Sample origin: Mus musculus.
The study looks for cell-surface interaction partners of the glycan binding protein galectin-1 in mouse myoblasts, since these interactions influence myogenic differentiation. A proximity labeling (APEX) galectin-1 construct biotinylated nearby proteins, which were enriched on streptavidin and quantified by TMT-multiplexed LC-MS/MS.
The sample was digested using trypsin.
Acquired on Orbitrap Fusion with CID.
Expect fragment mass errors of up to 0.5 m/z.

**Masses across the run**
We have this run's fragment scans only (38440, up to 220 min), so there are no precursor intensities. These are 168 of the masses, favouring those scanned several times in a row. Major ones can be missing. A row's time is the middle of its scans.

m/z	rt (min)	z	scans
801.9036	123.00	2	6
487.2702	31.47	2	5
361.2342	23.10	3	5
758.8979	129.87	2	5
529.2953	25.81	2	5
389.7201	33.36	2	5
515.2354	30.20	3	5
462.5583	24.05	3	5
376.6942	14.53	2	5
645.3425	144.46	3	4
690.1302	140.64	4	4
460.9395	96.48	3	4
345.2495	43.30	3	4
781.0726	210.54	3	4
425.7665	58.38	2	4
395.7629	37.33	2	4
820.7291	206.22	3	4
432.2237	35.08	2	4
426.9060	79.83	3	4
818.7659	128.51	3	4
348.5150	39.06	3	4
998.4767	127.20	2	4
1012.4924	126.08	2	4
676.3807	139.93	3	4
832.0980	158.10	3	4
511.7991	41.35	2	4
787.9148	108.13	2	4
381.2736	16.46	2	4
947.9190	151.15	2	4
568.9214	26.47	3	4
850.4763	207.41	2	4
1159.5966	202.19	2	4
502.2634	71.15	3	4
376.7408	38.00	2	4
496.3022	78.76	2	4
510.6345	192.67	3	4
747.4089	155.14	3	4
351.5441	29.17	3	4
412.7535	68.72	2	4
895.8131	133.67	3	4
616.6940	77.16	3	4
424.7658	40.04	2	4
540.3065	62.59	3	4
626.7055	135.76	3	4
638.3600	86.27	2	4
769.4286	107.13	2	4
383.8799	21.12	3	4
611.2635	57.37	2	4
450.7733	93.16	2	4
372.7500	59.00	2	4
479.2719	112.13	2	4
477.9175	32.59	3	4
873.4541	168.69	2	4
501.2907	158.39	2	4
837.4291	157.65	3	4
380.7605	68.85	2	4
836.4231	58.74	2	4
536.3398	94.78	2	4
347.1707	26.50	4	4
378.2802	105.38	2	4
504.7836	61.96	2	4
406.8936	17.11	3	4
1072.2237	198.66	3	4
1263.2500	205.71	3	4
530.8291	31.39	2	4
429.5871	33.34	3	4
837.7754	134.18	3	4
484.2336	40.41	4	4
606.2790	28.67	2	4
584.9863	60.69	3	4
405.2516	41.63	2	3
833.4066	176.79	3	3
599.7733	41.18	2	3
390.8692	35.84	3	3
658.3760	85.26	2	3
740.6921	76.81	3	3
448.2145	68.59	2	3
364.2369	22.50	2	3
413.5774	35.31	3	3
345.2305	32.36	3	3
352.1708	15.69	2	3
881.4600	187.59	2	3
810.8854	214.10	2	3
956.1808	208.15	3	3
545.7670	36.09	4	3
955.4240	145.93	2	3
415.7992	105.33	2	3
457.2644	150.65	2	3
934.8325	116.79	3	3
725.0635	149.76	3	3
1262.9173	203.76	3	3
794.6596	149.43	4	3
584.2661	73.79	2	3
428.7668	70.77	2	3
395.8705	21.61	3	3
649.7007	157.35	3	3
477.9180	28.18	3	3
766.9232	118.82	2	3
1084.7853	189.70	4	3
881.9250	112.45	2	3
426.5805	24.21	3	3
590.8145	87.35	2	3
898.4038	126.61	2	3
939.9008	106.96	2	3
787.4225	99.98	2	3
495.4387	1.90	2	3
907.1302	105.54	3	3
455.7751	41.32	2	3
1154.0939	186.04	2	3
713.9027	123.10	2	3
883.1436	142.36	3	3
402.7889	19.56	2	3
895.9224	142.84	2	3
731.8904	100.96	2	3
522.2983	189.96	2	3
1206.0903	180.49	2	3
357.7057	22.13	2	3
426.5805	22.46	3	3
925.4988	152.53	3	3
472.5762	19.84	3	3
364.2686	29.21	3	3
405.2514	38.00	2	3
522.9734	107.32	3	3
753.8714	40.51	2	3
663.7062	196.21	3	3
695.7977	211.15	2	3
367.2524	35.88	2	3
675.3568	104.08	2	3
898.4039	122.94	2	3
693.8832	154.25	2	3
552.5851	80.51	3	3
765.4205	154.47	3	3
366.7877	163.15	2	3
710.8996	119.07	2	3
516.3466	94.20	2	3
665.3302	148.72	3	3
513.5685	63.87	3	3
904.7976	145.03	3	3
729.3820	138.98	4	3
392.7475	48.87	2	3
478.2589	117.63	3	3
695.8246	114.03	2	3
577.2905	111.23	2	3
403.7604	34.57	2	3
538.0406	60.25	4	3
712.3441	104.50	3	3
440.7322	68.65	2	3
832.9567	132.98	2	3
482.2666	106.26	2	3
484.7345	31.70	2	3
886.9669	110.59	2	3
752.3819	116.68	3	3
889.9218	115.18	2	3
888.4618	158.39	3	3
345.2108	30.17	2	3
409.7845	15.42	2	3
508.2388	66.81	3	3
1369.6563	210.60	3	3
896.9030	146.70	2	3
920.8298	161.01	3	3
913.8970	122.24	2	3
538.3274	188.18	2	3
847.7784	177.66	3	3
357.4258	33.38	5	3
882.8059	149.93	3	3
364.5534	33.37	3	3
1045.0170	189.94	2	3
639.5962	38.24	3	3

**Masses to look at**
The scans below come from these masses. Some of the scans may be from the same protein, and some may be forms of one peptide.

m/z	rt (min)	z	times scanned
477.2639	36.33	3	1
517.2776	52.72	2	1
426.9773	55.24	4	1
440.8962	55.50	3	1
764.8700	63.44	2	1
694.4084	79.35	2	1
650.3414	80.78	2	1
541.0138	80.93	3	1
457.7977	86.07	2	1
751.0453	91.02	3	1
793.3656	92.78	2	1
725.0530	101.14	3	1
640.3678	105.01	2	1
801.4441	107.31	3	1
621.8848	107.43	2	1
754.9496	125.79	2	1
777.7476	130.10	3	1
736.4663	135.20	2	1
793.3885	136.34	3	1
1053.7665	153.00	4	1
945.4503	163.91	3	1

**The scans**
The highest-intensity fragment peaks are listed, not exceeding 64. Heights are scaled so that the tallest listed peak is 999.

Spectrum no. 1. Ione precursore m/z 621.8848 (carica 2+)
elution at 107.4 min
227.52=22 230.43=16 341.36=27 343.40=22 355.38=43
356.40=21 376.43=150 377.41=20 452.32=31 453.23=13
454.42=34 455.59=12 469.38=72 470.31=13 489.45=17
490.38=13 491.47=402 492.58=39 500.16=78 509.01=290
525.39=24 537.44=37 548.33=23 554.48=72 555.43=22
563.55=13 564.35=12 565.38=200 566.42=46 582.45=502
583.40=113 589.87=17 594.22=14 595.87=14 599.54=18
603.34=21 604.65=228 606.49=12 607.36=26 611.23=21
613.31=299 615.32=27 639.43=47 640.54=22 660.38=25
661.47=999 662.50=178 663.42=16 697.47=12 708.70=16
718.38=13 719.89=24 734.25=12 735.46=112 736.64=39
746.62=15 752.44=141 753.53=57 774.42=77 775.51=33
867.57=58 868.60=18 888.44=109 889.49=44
Putative IDs: {"LLQNIGIDK[+229.1629]": "firm, 99%"}
Assignments:
355.38 b3
376.43 y1
377.41 y1 isotope
452.32 b4-NH3
453.23 b4-NH3 isotope
469.38 b4
470.31 b4 isotope
491.47 y2
492.58 y2 isotope
509.01 y7++
554.48 a5
565.38 b5-NH3 or y8++
582.45 b5
583.40 b5 isotope
604.65 y3
639.43 b6
640.54 b6 isotope
661.47 y4
662.50 y4 isotope
735.46 b7-NH3
736.64 b7-NH3 isotope
752.44 b7
753.53 b7 isotope
867.57 b8
868.60 b8 isotope
888.44 y6
889.49 y6 isotope

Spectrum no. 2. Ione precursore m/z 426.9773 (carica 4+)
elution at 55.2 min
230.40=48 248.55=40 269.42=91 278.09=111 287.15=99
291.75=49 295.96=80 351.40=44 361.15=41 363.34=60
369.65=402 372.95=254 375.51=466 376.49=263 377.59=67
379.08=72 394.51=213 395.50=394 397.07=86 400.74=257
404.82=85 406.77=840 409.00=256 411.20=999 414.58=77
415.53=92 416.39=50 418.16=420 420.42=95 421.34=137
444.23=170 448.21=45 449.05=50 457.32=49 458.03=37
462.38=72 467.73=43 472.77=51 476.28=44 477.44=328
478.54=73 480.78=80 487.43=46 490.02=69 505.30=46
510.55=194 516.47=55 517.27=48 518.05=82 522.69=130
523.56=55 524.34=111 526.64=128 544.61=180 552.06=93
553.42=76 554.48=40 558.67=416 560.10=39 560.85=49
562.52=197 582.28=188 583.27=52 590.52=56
Putative IDs: {"HC[+57.0215]M[+15.9949]HPLSVHLTK[+229.1629]": "good, 95%"}
Assignments:
375.51 y8+++
397.07 b6++
477.44 y2
478.54 y2 isotope
558.67 b9++
562.52 y8++
582.28 b4
583.27 b4 isotope
590.52 y3

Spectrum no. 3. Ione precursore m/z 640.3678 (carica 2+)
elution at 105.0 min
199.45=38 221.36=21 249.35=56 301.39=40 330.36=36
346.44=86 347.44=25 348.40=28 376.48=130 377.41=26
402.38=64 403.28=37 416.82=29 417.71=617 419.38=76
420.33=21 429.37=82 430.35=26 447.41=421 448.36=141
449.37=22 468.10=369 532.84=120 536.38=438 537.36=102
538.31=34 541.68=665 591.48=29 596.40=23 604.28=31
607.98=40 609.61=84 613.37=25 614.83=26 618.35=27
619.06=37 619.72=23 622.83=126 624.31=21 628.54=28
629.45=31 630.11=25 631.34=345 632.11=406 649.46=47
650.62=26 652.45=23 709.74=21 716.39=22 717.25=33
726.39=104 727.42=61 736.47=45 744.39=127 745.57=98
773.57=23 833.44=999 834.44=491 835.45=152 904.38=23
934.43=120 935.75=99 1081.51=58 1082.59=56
Putative IDs: {"VVFTPSIC[+57.0215]K[+229.1629]": "firm, 99%"}
Assignments:
346.44 b3
376.48 y1
377.41 y1 isotope
417.71 y5++
429.37 b4-H2O
430.35 b4-H2O isotope
447.41 b4
448.36 b4 isotope
468.10 y6++
536.38 y2
537.36 y2 isotope
541.68 y7++
613.37 b6-H2O
649.46 y3
650.62 y3 isotope
726.39 b7-H2O
727.42 b7-H2O isotope
736.47 y4
744.39 b7
833.44 y5
834.44 y5 isotope
904.38 b8
934.43 y6
1081.51 y7

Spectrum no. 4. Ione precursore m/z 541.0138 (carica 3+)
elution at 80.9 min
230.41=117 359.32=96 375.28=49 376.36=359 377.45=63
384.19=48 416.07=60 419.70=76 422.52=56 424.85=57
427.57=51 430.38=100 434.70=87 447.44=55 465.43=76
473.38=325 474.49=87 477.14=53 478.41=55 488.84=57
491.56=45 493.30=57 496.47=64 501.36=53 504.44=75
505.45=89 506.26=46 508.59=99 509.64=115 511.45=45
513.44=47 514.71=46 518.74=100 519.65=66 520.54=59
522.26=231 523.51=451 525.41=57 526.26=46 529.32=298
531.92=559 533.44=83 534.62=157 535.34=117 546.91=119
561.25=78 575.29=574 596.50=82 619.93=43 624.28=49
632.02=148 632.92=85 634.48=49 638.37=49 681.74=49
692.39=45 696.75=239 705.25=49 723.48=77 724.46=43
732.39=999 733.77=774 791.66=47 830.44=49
Putative IDs: {"[+229.1629]-EAVYVK[+229.1629]PK[+229.1629]": "firm, 99%"}
Assignments:
359.32 b1
376.36 y1
377.45 y1 isotope
430.38 b2
465.43 y4++
473.38 y2
474.49 y2 isotope
501.36 a3
529.32 b3
535.34 precursor-H2O+++
546.91 y5++
575.29 b6++
596.50 y6++
632.02 y7++
692.39 b4
791.66 b5

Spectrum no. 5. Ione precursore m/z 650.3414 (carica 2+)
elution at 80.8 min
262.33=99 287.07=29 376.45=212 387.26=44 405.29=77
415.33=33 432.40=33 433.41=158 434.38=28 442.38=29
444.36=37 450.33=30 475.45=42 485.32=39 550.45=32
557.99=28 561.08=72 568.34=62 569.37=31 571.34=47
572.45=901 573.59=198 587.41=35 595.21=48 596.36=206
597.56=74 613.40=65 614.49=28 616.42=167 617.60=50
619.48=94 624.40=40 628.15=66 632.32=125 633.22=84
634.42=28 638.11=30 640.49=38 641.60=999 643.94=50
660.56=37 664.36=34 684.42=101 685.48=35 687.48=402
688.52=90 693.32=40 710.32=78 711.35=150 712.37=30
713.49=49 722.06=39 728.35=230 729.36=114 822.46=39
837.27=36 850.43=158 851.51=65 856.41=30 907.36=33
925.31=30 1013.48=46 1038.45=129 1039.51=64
Putative IDs: {"QGTYYDPVK[+229.1629]": "firm, 99%"}
Assignments:
376.45 y1
450.33 b4
475.45 y2
572.45 y3
573.59 y3 isotope
595.21 b5-H2O
596.36 b5-NH3
597.56 b5-NH3 isotope
613.40 b5
614.49 b5 isotope
641.60 precursor-H2O++
687.48 y4
688.52 y4 isotope
710.32 b6-H2O
711.35 b6-NH3
712.37 b6-NH3 isotope
728.35 b6
729.36 b6 isotope
850.43 y5
851.51 y5 isotope
907.36 b8-NH3

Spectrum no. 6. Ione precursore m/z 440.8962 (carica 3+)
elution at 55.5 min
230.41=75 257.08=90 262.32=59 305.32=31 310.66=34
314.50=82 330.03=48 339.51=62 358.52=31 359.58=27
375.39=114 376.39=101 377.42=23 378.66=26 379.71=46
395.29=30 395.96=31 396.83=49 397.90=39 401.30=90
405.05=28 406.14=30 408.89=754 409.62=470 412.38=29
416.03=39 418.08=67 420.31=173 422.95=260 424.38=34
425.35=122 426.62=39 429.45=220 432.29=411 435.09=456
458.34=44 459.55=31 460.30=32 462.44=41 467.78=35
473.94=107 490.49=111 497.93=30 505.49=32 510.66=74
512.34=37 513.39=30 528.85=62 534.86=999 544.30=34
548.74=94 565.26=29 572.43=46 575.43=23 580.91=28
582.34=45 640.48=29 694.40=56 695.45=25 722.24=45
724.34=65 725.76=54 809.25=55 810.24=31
Putative IDs: {"[+229.1629]-YATEDHLSR": "good, 95%"}
Assignments:
257.08 y4++
262.32 y2
314.50 y5++
375.39 y3
420.31 y7-H2O++
429.45 y7++
435.09 precursor-H2O+++
473.94 b6++
512.34 y4
694.40 b4
695.45 b4 isotope

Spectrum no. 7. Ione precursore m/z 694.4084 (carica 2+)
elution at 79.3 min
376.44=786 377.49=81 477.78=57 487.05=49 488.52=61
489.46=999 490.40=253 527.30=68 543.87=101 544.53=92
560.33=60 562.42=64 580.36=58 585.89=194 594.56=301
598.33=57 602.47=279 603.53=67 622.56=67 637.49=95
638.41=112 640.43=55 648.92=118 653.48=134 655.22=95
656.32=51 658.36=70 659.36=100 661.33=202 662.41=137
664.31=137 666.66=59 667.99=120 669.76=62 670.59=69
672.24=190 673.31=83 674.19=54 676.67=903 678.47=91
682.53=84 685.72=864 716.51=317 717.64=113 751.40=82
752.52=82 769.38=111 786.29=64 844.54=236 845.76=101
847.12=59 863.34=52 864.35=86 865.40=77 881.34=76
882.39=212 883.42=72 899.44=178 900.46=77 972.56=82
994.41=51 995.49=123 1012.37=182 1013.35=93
Putative IDs: {"LSTNQQNILK[+229.1629]": "firm, 99%"}
Assignments:
376.44 y1
377.49 y1 isotope
487.05 y6++
489.46 y2
490.40 y2 isotope
527.30 b5-NH3
543.87 y7++
594.56 y8++
602.47 y3
603.53 y3 isotope
655.22 b6-NH3
656.32 b6-NH3 isotope
672.24 b6
673.31 b6 isotope
685.72 precursor-H2O++
716.51 y4
717.64 y4 isotope
769.38 b7-NH3
786.29 b7
844.54 y5
881.34 b8-H2O
882.39 b8-NH3
883.42 b8-NH3 isotope
899.44 b8
900.46 b8 isotope
972.56 y6
994.41 b9-H2O
995.49 b9-NH3
1012.37 b9
1013.35 b9 isotope

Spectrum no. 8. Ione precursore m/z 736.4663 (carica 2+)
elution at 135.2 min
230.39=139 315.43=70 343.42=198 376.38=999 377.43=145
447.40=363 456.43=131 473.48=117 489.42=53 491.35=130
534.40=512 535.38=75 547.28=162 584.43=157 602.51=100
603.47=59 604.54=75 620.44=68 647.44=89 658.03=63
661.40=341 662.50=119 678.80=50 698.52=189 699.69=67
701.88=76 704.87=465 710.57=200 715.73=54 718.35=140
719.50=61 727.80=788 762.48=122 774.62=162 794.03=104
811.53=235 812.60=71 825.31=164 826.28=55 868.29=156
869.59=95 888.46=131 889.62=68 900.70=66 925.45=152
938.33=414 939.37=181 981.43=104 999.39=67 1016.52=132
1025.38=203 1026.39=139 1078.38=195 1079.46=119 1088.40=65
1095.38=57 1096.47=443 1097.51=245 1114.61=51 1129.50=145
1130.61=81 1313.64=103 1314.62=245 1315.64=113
Against scan 1, the neutral mass is about 229.16 Da heavier. Recurring here: that scan's y1, y2, y3, y4 and y6. Moved by the same mass: that scan's b3 to 584.43, b4 to 698.52, b5 to 811.53, b7 to 981.43, b8 to 1096.47.
Putative IDs: {"[+229.1629]-LLQNIGIDK[+229.1629]": "firm, 99%"}
Assignments:
315.43 a1
343.42 b1
376.38 y1
377.43 y1 isotope
456.43 b2
491.35 y2
584.43 b3
604.54 y3
661.40 y4
662.50 y4 isotope
698.52 b4
699.69 b4 isotope
727.80 precursor-H2O++
774.62 y5
811.53 b5
812.60 b5 isotope
888.46 y6
889.62 y6 isotope
981.43 b7
1016.52 y7
1096.47 b8
1097.51 b8 isotope
1129.50 y8
1130.61 y8 isotope

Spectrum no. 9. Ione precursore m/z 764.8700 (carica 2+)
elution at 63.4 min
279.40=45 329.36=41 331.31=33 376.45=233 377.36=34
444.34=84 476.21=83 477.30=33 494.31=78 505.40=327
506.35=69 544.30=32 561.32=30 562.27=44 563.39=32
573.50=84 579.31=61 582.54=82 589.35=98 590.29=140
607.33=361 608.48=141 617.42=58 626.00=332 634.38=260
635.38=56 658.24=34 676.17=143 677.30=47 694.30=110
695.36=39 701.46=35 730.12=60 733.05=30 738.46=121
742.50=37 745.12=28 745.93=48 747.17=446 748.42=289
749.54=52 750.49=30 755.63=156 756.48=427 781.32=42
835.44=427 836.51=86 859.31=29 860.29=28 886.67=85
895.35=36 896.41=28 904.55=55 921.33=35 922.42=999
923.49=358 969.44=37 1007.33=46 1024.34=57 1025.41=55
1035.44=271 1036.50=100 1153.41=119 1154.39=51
Putative IDs: {"YDSQLSSNEEK[+229.1629]": "firm, 99%"}
Assignments:
376.45 y1
377.36 y1 isotope
476.21 b4-H2O
494.31 b4
505.40 y2
506.35 y2 isotope
573.50 y8-H2O++
579.31 a5
582.54 y8++
589.35 b5-H2O
590.29 b5-NH3
607.33 b5
608.48 b5 isotope
626.00 y9++
634.38 y3
635.38 y3 isotope
676.17 b6-H2O
694.30 b6
695.36 b6 isotope
748.42 y4
749.54 y4 isotope
755.63 precursor-H2O++
781.32 b7
835.44 y5
836.51 y5 isotope
895.35 b8
904.55 y6-H2O
922.42 y6
923.49 y6 isotope
1007.33 b9-NH3
1024.34 b9
1035.44 y7
1036.50 y7 isotope
1153.41 b10
1154.39 b10 isotope

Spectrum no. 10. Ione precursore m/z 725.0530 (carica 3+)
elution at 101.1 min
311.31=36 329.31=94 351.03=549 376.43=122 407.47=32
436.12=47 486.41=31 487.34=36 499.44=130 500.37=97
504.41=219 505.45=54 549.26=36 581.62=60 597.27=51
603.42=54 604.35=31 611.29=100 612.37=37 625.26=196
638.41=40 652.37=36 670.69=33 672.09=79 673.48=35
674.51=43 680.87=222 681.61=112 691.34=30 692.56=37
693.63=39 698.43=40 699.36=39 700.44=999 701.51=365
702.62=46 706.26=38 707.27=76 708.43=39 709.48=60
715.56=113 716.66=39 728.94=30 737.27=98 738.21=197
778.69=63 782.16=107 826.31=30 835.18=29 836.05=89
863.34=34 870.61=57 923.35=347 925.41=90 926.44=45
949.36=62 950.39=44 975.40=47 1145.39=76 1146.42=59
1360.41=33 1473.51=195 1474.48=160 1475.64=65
Putative IDs: {"EAQPGQSQVSYQGLPVQK[+229.1629]": "firm, 99%"}
Assignments:
329.31 b3
351.03 y4++
376.43 y1
407.47 y5++
486.41 y2-H2O
487.34 y2-NH3
504.41 y2
505.45 y2 isotope
603.42 y3
611.29 b6
612.37 b6 isotope
625.26 y9++
652.37 b12++
674.51 y10++
680.87 b13++
698.43 b7
700.44 y4
701.51 y4 isotope
737.27 b14++
738.21 y11++
782.16 y12++
826.31 b8
870.61 y6
923.35 y15++
925.41 b9
926.44 b9 isotope
1473.51 b14
1474.48 b14 isotope

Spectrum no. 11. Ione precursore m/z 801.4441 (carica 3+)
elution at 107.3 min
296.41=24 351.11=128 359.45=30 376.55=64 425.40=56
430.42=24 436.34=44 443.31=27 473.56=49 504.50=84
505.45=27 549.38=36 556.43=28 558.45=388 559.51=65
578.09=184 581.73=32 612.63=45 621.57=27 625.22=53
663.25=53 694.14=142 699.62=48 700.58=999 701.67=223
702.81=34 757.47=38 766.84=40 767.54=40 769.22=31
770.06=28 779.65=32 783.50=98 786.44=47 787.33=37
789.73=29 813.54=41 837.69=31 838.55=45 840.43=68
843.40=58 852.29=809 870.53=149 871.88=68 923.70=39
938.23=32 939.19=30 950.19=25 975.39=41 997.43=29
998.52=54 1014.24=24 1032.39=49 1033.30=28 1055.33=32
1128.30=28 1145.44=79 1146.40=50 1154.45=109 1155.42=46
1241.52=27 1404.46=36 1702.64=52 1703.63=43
Relative to scan 10, the neutral mass is about 229.17 Da heavier. Shared peaks include that scan's y2, y4, y4++ and y6. Moved by the same mass, divided by the ion's charge: scan 10's b3 to 558.45, b6 to 840.43, b8 to 1055.33, b9 to 1154.45, b12++ to 766.84.
Putative IDs: {"[+229.1629]-EAQPGQSQVSYQGLPVQK[+229.1629]": "firm, 99%"}
Assignments:
351.11 y4++
430.42 b2
504.50 y2
505.45 y2 isotope
558.45 b3
559.51 b3 isotope
578.09 b9++
694.14 b11-H2O++ or b5-H2O
700.58 y4
701.67 y4 isotope
766.84 b12++
786.44 b13-H2O++
813.54 y5
840.43 b6
852.29 b14++
870.53 y6
950.19 b16++
998.52 y7
1055.33 b8
1154.45 b9
1155.42 b9 isotope
1241.52 b10

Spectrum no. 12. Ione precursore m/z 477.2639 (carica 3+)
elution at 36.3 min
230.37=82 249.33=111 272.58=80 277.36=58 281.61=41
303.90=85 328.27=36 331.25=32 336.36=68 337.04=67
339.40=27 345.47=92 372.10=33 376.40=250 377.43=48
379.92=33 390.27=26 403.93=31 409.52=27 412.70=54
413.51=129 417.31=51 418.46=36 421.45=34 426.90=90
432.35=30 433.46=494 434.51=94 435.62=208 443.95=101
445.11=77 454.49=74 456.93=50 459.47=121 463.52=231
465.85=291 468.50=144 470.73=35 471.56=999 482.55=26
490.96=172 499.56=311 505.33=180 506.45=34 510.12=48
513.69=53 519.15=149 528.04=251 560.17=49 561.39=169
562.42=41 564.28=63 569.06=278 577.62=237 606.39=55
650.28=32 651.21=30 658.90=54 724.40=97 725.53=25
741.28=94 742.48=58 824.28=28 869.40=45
Putative IDs: {"LYQHAQQQGK[+229.1629]": "firm, 99%"}
Assignments:
249.33 a2
277.36 b2
345.47 y4++
376.40 y1
409.52 y5++
433.46 y2
434.51 y2 isotope
435.62 b7++
471.56 precursor-H2O+++
499.56 b8++
528.04 b9++
561.39 y3
562.42 y3 isotope
577.62 y8++
658.90 y9++
741.28 b6
869.40 b7

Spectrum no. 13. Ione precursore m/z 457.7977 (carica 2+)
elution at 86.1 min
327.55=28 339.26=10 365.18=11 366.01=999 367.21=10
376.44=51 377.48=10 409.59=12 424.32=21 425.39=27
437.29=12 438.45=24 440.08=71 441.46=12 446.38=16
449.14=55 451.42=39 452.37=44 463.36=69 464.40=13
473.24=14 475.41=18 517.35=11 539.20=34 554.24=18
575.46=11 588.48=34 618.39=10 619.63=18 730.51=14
Putative IDs: {"ALPGLSK[+229.1629]": "good, 90%"}
Assignments:
366.01 y5++
376.44 y1
377.48 y1 isotope
424.32 a5
452.37 b5
463.36 y2
464.40 y2 isotope

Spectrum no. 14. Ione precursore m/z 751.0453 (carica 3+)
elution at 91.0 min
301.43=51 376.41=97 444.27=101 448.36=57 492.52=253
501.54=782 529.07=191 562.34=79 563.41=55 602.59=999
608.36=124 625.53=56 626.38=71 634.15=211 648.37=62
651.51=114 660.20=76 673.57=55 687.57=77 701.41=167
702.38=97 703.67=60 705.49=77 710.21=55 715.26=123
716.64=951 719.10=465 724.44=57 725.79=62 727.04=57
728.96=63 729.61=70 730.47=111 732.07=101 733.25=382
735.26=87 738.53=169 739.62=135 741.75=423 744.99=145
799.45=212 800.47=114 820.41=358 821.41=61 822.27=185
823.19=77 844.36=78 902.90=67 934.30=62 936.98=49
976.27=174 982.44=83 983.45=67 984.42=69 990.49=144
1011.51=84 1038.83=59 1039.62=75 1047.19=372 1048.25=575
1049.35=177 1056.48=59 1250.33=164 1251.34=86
Putative IDs: {"[+229.1629]-AFC[+57.0215]PDLDSDNSGK[+229.1629]NPR": "firm, 99%"}
Assignments:
444.27 y6++
448.36 b2
501.54 y7++
602.59 y9++
608.36 b3
705.49 b4
716.64 y11++
744.99 precursor-H2O+++
820.41 b5
821.41 b5 isotope
822.27 y13++
976.27 y15++
990.49 b14++
1048.25 b7
1049.35 b7 isotope
1250.33 b9
1251.34 b9 isotope

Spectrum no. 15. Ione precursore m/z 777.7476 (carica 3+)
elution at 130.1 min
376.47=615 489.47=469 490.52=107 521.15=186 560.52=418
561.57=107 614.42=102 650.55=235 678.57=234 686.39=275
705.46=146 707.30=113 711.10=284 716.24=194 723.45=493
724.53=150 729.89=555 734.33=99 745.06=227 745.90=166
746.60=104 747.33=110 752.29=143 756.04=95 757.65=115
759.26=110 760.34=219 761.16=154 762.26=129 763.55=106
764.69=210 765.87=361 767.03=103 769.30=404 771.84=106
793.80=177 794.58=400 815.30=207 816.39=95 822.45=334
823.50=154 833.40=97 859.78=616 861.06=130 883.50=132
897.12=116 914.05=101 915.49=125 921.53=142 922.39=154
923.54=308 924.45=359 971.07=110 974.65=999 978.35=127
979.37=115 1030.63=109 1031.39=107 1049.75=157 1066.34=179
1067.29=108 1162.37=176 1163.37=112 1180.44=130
Putative IDs: {"VTALTQMESAC[+57.0215]VTIHEALK[+229.1629]": "firm, 99%"}
Assignments:
376.47 y1
489.47 y2
490.52 y2 isotope
521.15 y7++
560.52 y3
561.57 y3 isotope
614.42 b6
650.55 y9++
729.89 y11++
859.78 y13++
923.54 y14++
1030.63 y16++
1066.34 y17++

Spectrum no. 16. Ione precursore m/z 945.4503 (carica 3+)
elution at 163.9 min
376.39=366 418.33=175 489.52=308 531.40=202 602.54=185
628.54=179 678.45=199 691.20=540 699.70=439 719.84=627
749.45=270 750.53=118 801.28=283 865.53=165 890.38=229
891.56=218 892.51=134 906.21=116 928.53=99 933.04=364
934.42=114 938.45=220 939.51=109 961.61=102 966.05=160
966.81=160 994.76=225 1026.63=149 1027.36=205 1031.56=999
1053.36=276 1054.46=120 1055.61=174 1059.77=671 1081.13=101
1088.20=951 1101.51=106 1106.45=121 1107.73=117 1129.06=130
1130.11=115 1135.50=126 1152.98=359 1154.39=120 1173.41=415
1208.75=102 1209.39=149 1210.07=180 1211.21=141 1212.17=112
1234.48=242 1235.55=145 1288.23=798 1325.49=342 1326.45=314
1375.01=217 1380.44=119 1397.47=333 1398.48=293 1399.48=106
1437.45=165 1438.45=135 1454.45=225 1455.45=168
Putative IDs: {"[+229.1629]-DALVDFSEQYGPETDPYFIQDR": "firm, 99%"}
Assignments:
418.33 y3
531.40 y4
678.45 y5
691.20 y11++
801.28 y13++
890.38 b6
938.45 y7
1053.36 y8
1054.46 y8 isotope
1106.45 b8
1152.98 b18++
1154.39 y9
1210.07 y20++
1234.48 b9
1235.55 b9 isotope
1380.44 y11
1397.47 b10
1398.48 b10 isotope
1437.45 y12
1438.45 y12 isotope
1454.45 b11
1455.45 b11 isotope

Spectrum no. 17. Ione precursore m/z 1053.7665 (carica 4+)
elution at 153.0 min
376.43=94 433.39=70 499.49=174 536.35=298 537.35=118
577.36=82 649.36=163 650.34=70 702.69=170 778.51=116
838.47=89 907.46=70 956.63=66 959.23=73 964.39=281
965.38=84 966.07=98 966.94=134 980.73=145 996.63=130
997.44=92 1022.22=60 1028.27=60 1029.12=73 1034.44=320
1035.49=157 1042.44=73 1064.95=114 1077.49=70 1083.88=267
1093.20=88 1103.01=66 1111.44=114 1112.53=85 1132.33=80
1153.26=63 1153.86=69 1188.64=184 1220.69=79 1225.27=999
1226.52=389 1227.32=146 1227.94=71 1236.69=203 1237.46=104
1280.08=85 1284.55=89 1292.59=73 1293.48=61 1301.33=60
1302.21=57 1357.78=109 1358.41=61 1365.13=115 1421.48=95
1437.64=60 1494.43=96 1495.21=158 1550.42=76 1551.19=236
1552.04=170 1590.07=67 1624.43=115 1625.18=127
Putative IDs: {"[+229.1629]-GLVPAGESSYDTGGENYK[+229.1629]DADEC[+57.0215]LLFGEEIC[+57.0215]K[+229.1629] picked at isotope +1": "good, 90%"}
Assignments:
376.43 y1
499.49 b3
536.35 y2
537.35 y2 isotope
649.36 y3
650.34 y3 isotope
778.51 y4
907.46 y5
964.39 y6 or b17++
1034.44 b25+++
1111.44 y7
1112.53 y7 isotope
1226.52 b20-H2O++
1357.78 b22++
1437.64 b23++
1494.43 b24++
1551.19 b25++
1624.43 b26++

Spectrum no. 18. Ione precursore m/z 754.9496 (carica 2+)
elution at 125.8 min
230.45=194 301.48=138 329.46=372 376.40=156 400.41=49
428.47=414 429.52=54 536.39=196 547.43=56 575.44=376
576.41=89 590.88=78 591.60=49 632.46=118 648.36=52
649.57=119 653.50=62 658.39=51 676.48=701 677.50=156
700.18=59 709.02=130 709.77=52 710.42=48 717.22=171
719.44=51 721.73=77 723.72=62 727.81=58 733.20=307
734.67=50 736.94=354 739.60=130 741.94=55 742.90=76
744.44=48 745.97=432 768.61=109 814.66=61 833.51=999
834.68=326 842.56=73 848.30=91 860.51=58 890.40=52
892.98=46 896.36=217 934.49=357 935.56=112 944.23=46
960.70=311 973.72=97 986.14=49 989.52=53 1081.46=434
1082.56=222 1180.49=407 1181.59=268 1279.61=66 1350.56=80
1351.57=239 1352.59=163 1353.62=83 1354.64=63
Against scan 3, this peptide measures about 229.16 Da heavier. Recurring here: scan 3's y1, y2, y3, y5, y6 and y7. Moved by the same mass: scan 3's b3 to 575.44, b4 to 676.48, b7 to 973.72.
Putative IDs: {"[+229.1629]-VVFTPSIC[+57.0215]K[+229.1629]": "firm, 99%"}
Assignments:
301.48 a1
329.46 b1
376.40 y1
400.41 a2
428.47 b2
429.52 b2 isotope
536.39 y2
547.43 a3
575.44 b3
576.41 b3 isotope
590.88 y8++
632.46 y3-NH3
649.57 y3
658.39 b4-H2O
676.48 b4
677.50 b4 isotope
719.44 y4-NH3
745.97 precursor-H2O++
833.51 y5
834.68 y5 isotope
842.56 b6-H2O
860.51 b6
934.49 y6
935.56 y6 isotope
973.72 b7
1081.46 y7
1082.56 y7 isotope
1180.49 y8
1181.59 y8 isotope

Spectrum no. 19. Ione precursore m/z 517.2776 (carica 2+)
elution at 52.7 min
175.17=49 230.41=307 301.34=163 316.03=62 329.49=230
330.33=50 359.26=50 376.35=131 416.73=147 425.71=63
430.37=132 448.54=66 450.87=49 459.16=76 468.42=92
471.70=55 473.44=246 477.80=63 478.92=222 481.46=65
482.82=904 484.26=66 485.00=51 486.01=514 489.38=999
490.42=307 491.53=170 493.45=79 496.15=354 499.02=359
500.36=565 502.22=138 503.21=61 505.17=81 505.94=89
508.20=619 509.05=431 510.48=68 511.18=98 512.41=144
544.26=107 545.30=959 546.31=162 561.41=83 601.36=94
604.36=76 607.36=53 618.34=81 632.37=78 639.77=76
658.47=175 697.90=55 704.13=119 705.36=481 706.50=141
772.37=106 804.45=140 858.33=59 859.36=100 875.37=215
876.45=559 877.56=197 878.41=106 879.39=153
Putative IDs: {"[+229.1629]-AEDLNSR": "good, 95%"}
Assignments:
175.17 y1
301.34 b1
359.26 y3-NH3
376.35 y3
430.37 b2
489.38 y4
490.42 y4 isotope
508.20 precursor-H2O++
545.30 b3
546.31 b3 isotope
604.36 y5
658.47 b4
772.37 b5
859.36 b6

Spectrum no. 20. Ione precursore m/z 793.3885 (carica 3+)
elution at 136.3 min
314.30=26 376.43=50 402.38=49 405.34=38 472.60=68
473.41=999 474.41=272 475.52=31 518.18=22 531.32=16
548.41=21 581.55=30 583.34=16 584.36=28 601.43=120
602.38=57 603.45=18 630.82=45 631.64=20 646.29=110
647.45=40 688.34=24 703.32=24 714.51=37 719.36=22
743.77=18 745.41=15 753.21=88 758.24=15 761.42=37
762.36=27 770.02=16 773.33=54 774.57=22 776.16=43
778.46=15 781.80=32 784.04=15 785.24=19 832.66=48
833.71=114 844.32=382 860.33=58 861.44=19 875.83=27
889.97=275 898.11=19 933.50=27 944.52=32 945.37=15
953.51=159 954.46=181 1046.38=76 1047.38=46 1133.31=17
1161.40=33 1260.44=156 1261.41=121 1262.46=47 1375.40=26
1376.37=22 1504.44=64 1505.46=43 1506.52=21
Putative IDs: {"[+229.1629]-GWN[+0.9840]GQC[+57.0215]LDVDEC[+57.0215]LQPK[+229.1629]": "tentative, 45%"}
Assignments:
376.43 y1
473.41 y2
474.41 y2 isotope
581.55 b8++
584.36 y3-NH3
601.43 y3
602.38 y3 isotope
630.82 b9++
688.34 b10++
714.51 y4
753.21 b11++
773.33 b5
933.50 b6
953.51 y14++ or b14++
1161.40 b8
1260.44 b9
1261.41 b9 isotope

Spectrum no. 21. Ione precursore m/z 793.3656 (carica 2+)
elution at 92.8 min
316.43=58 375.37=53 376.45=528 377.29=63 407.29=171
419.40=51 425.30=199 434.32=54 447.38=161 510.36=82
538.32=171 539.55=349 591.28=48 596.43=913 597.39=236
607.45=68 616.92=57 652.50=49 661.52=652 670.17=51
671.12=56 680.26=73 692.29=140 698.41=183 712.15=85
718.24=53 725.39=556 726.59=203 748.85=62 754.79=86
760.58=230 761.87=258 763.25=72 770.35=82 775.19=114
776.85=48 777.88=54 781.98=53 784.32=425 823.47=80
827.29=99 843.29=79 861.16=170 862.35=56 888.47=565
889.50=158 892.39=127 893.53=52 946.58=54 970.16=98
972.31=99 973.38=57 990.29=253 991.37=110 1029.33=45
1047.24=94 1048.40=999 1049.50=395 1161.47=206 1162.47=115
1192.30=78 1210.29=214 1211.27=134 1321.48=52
Putative IDs: {"YTC[+57.0215]IC[+57.0215]YEGYK[+229.1629]": "firm, 99%"}
Assignments:
376.45 y1
377.29 y1 isotope
407.29 b3-H2O
425.30 b3
510.36 a4
538.32 b4
539.55 y2
596.43 y3
597.39 y3 isotope
661.52 y8++
680.26 b5-H2O
698.41 b5
712.15 y9++
725.39 y4
784.32 precursor-H2O++
843.29 b6-H2O
861.16 b6
862.35 b6 isotope
888.47 y5
889.50 y5 isotope
972.31 b7-H2O
973.38 b7-H2O isotope
990.29 b7
991.37 b7 isotope
1029.33 b8-H2O
1047.24 b8
1048.40 y6
1049.50 y6 isotope
1161.47 y7
1162.47 y7 isotope
1210.29 b9
1211.27 b9 isotope
1321.48 y8

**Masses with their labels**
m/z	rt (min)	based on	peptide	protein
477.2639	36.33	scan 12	LYQHAQQQGK[+229.1629]	Ltbp1
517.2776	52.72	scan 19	[+229.1629]-AEDLNSR	Tmed3
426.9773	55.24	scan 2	HC[+57.0215]M[+15.9949]HPLSVHLTK[+229.1629]	Ltbp1
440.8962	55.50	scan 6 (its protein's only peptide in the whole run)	[+229.1629]-YATEDHLSR	Tm4sf1 (rests on one peptide)
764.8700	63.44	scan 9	YDSQLSSNEEK[+229.1629]	Slc39a6
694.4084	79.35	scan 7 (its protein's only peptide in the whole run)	LSTNQQNILK[+229.1629]	Tmem33 (rests on one peptide)
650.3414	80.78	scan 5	QGTYYDPVK[+229.1629]	Ltbp1
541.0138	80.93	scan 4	[+229.1629]-EAVYVK[+229.1629]PK[+229.1629]	Ltbp1
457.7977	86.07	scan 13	ALPGLSK[+229.1629]	Ltbp1
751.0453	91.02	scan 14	[+229.1629]-AFC[+57.0215]PDLDSDNSGK[+229.1629]NPR	Slc39a6
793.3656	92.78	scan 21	YTC[+57.0215]IC[+57.0215]YEGYK[+229.1629]	Ltbp1
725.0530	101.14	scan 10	EAQPGQSQVSYQGLPVQK[+229.1629]	Ltbp1
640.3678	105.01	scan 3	VVFTPSIC[+57.0215]K[+229.1629]	Ltbp1
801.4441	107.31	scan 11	[+229.1629]-EAQPGQSQVSYQGLPVQK[+229.1629]	Ltbp1
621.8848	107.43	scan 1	LLQNIGIDK[+229.1629]	Slc39a6
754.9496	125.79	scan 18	[+229.1629]-VVFTPSIC[+57.0215]K[+229.1629]	Ltbp1
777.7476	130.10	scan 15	VTALTQMESAC[+57.0215]VTIHEALK[+229.1629]	Tmed3
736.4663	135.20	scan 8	[+229.1629]-LLQNIGIDK[+229.1629]	Slc39a6
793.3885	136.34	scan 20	[+229.1629]-GWN[+0.9840]GQC[+57.0215]LDVDEC[+57.0215]LQPK[+229.1629] (only a guess)	Ltbp1, if the peptide is right
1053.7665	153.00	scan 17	[+229.1629]-GLVPAGESSYDTGGENYK[+229.1629]DADEC[+57.0215]LLFGEEIC[+57.0215]K[+229.1629] picked at isotope +1	Ltbp1
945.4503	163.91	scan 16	[+229.1629]-DALVDFSEQYGPETDPYFIQDR	Ltbp1

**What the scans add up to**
- Scans 1, 8, 9 and 14: 3 peptides of Zinc transporter ZIP6 (Slc39a6, Q8C145). These scans cover residues 79-87, 151-166 and 483-493 of its 765 residues.
- Scans 2, 3, 4, 5, 10, 11, 12, 13, 16, 17, 18 and 21: 10 peptides of Latent-transforming growth factor beta-binding protein 1 (Ltbp1, Q8CG19). These scans cover residues 346-354, 434-443, 505-522, 563-569, 680-691, 745-752, 888-897, 1397-1428, 1445-1453 and 1582-1603 of its 1712 residues. Scan 20 may belong here too.
- Scans 15 and 19: 2 peptides of Transmembrane emp24 domain-containing protein 3 (Tmed3, Q78IS1). These scans cover residues 138-156 and 176-182 of its 221 residues.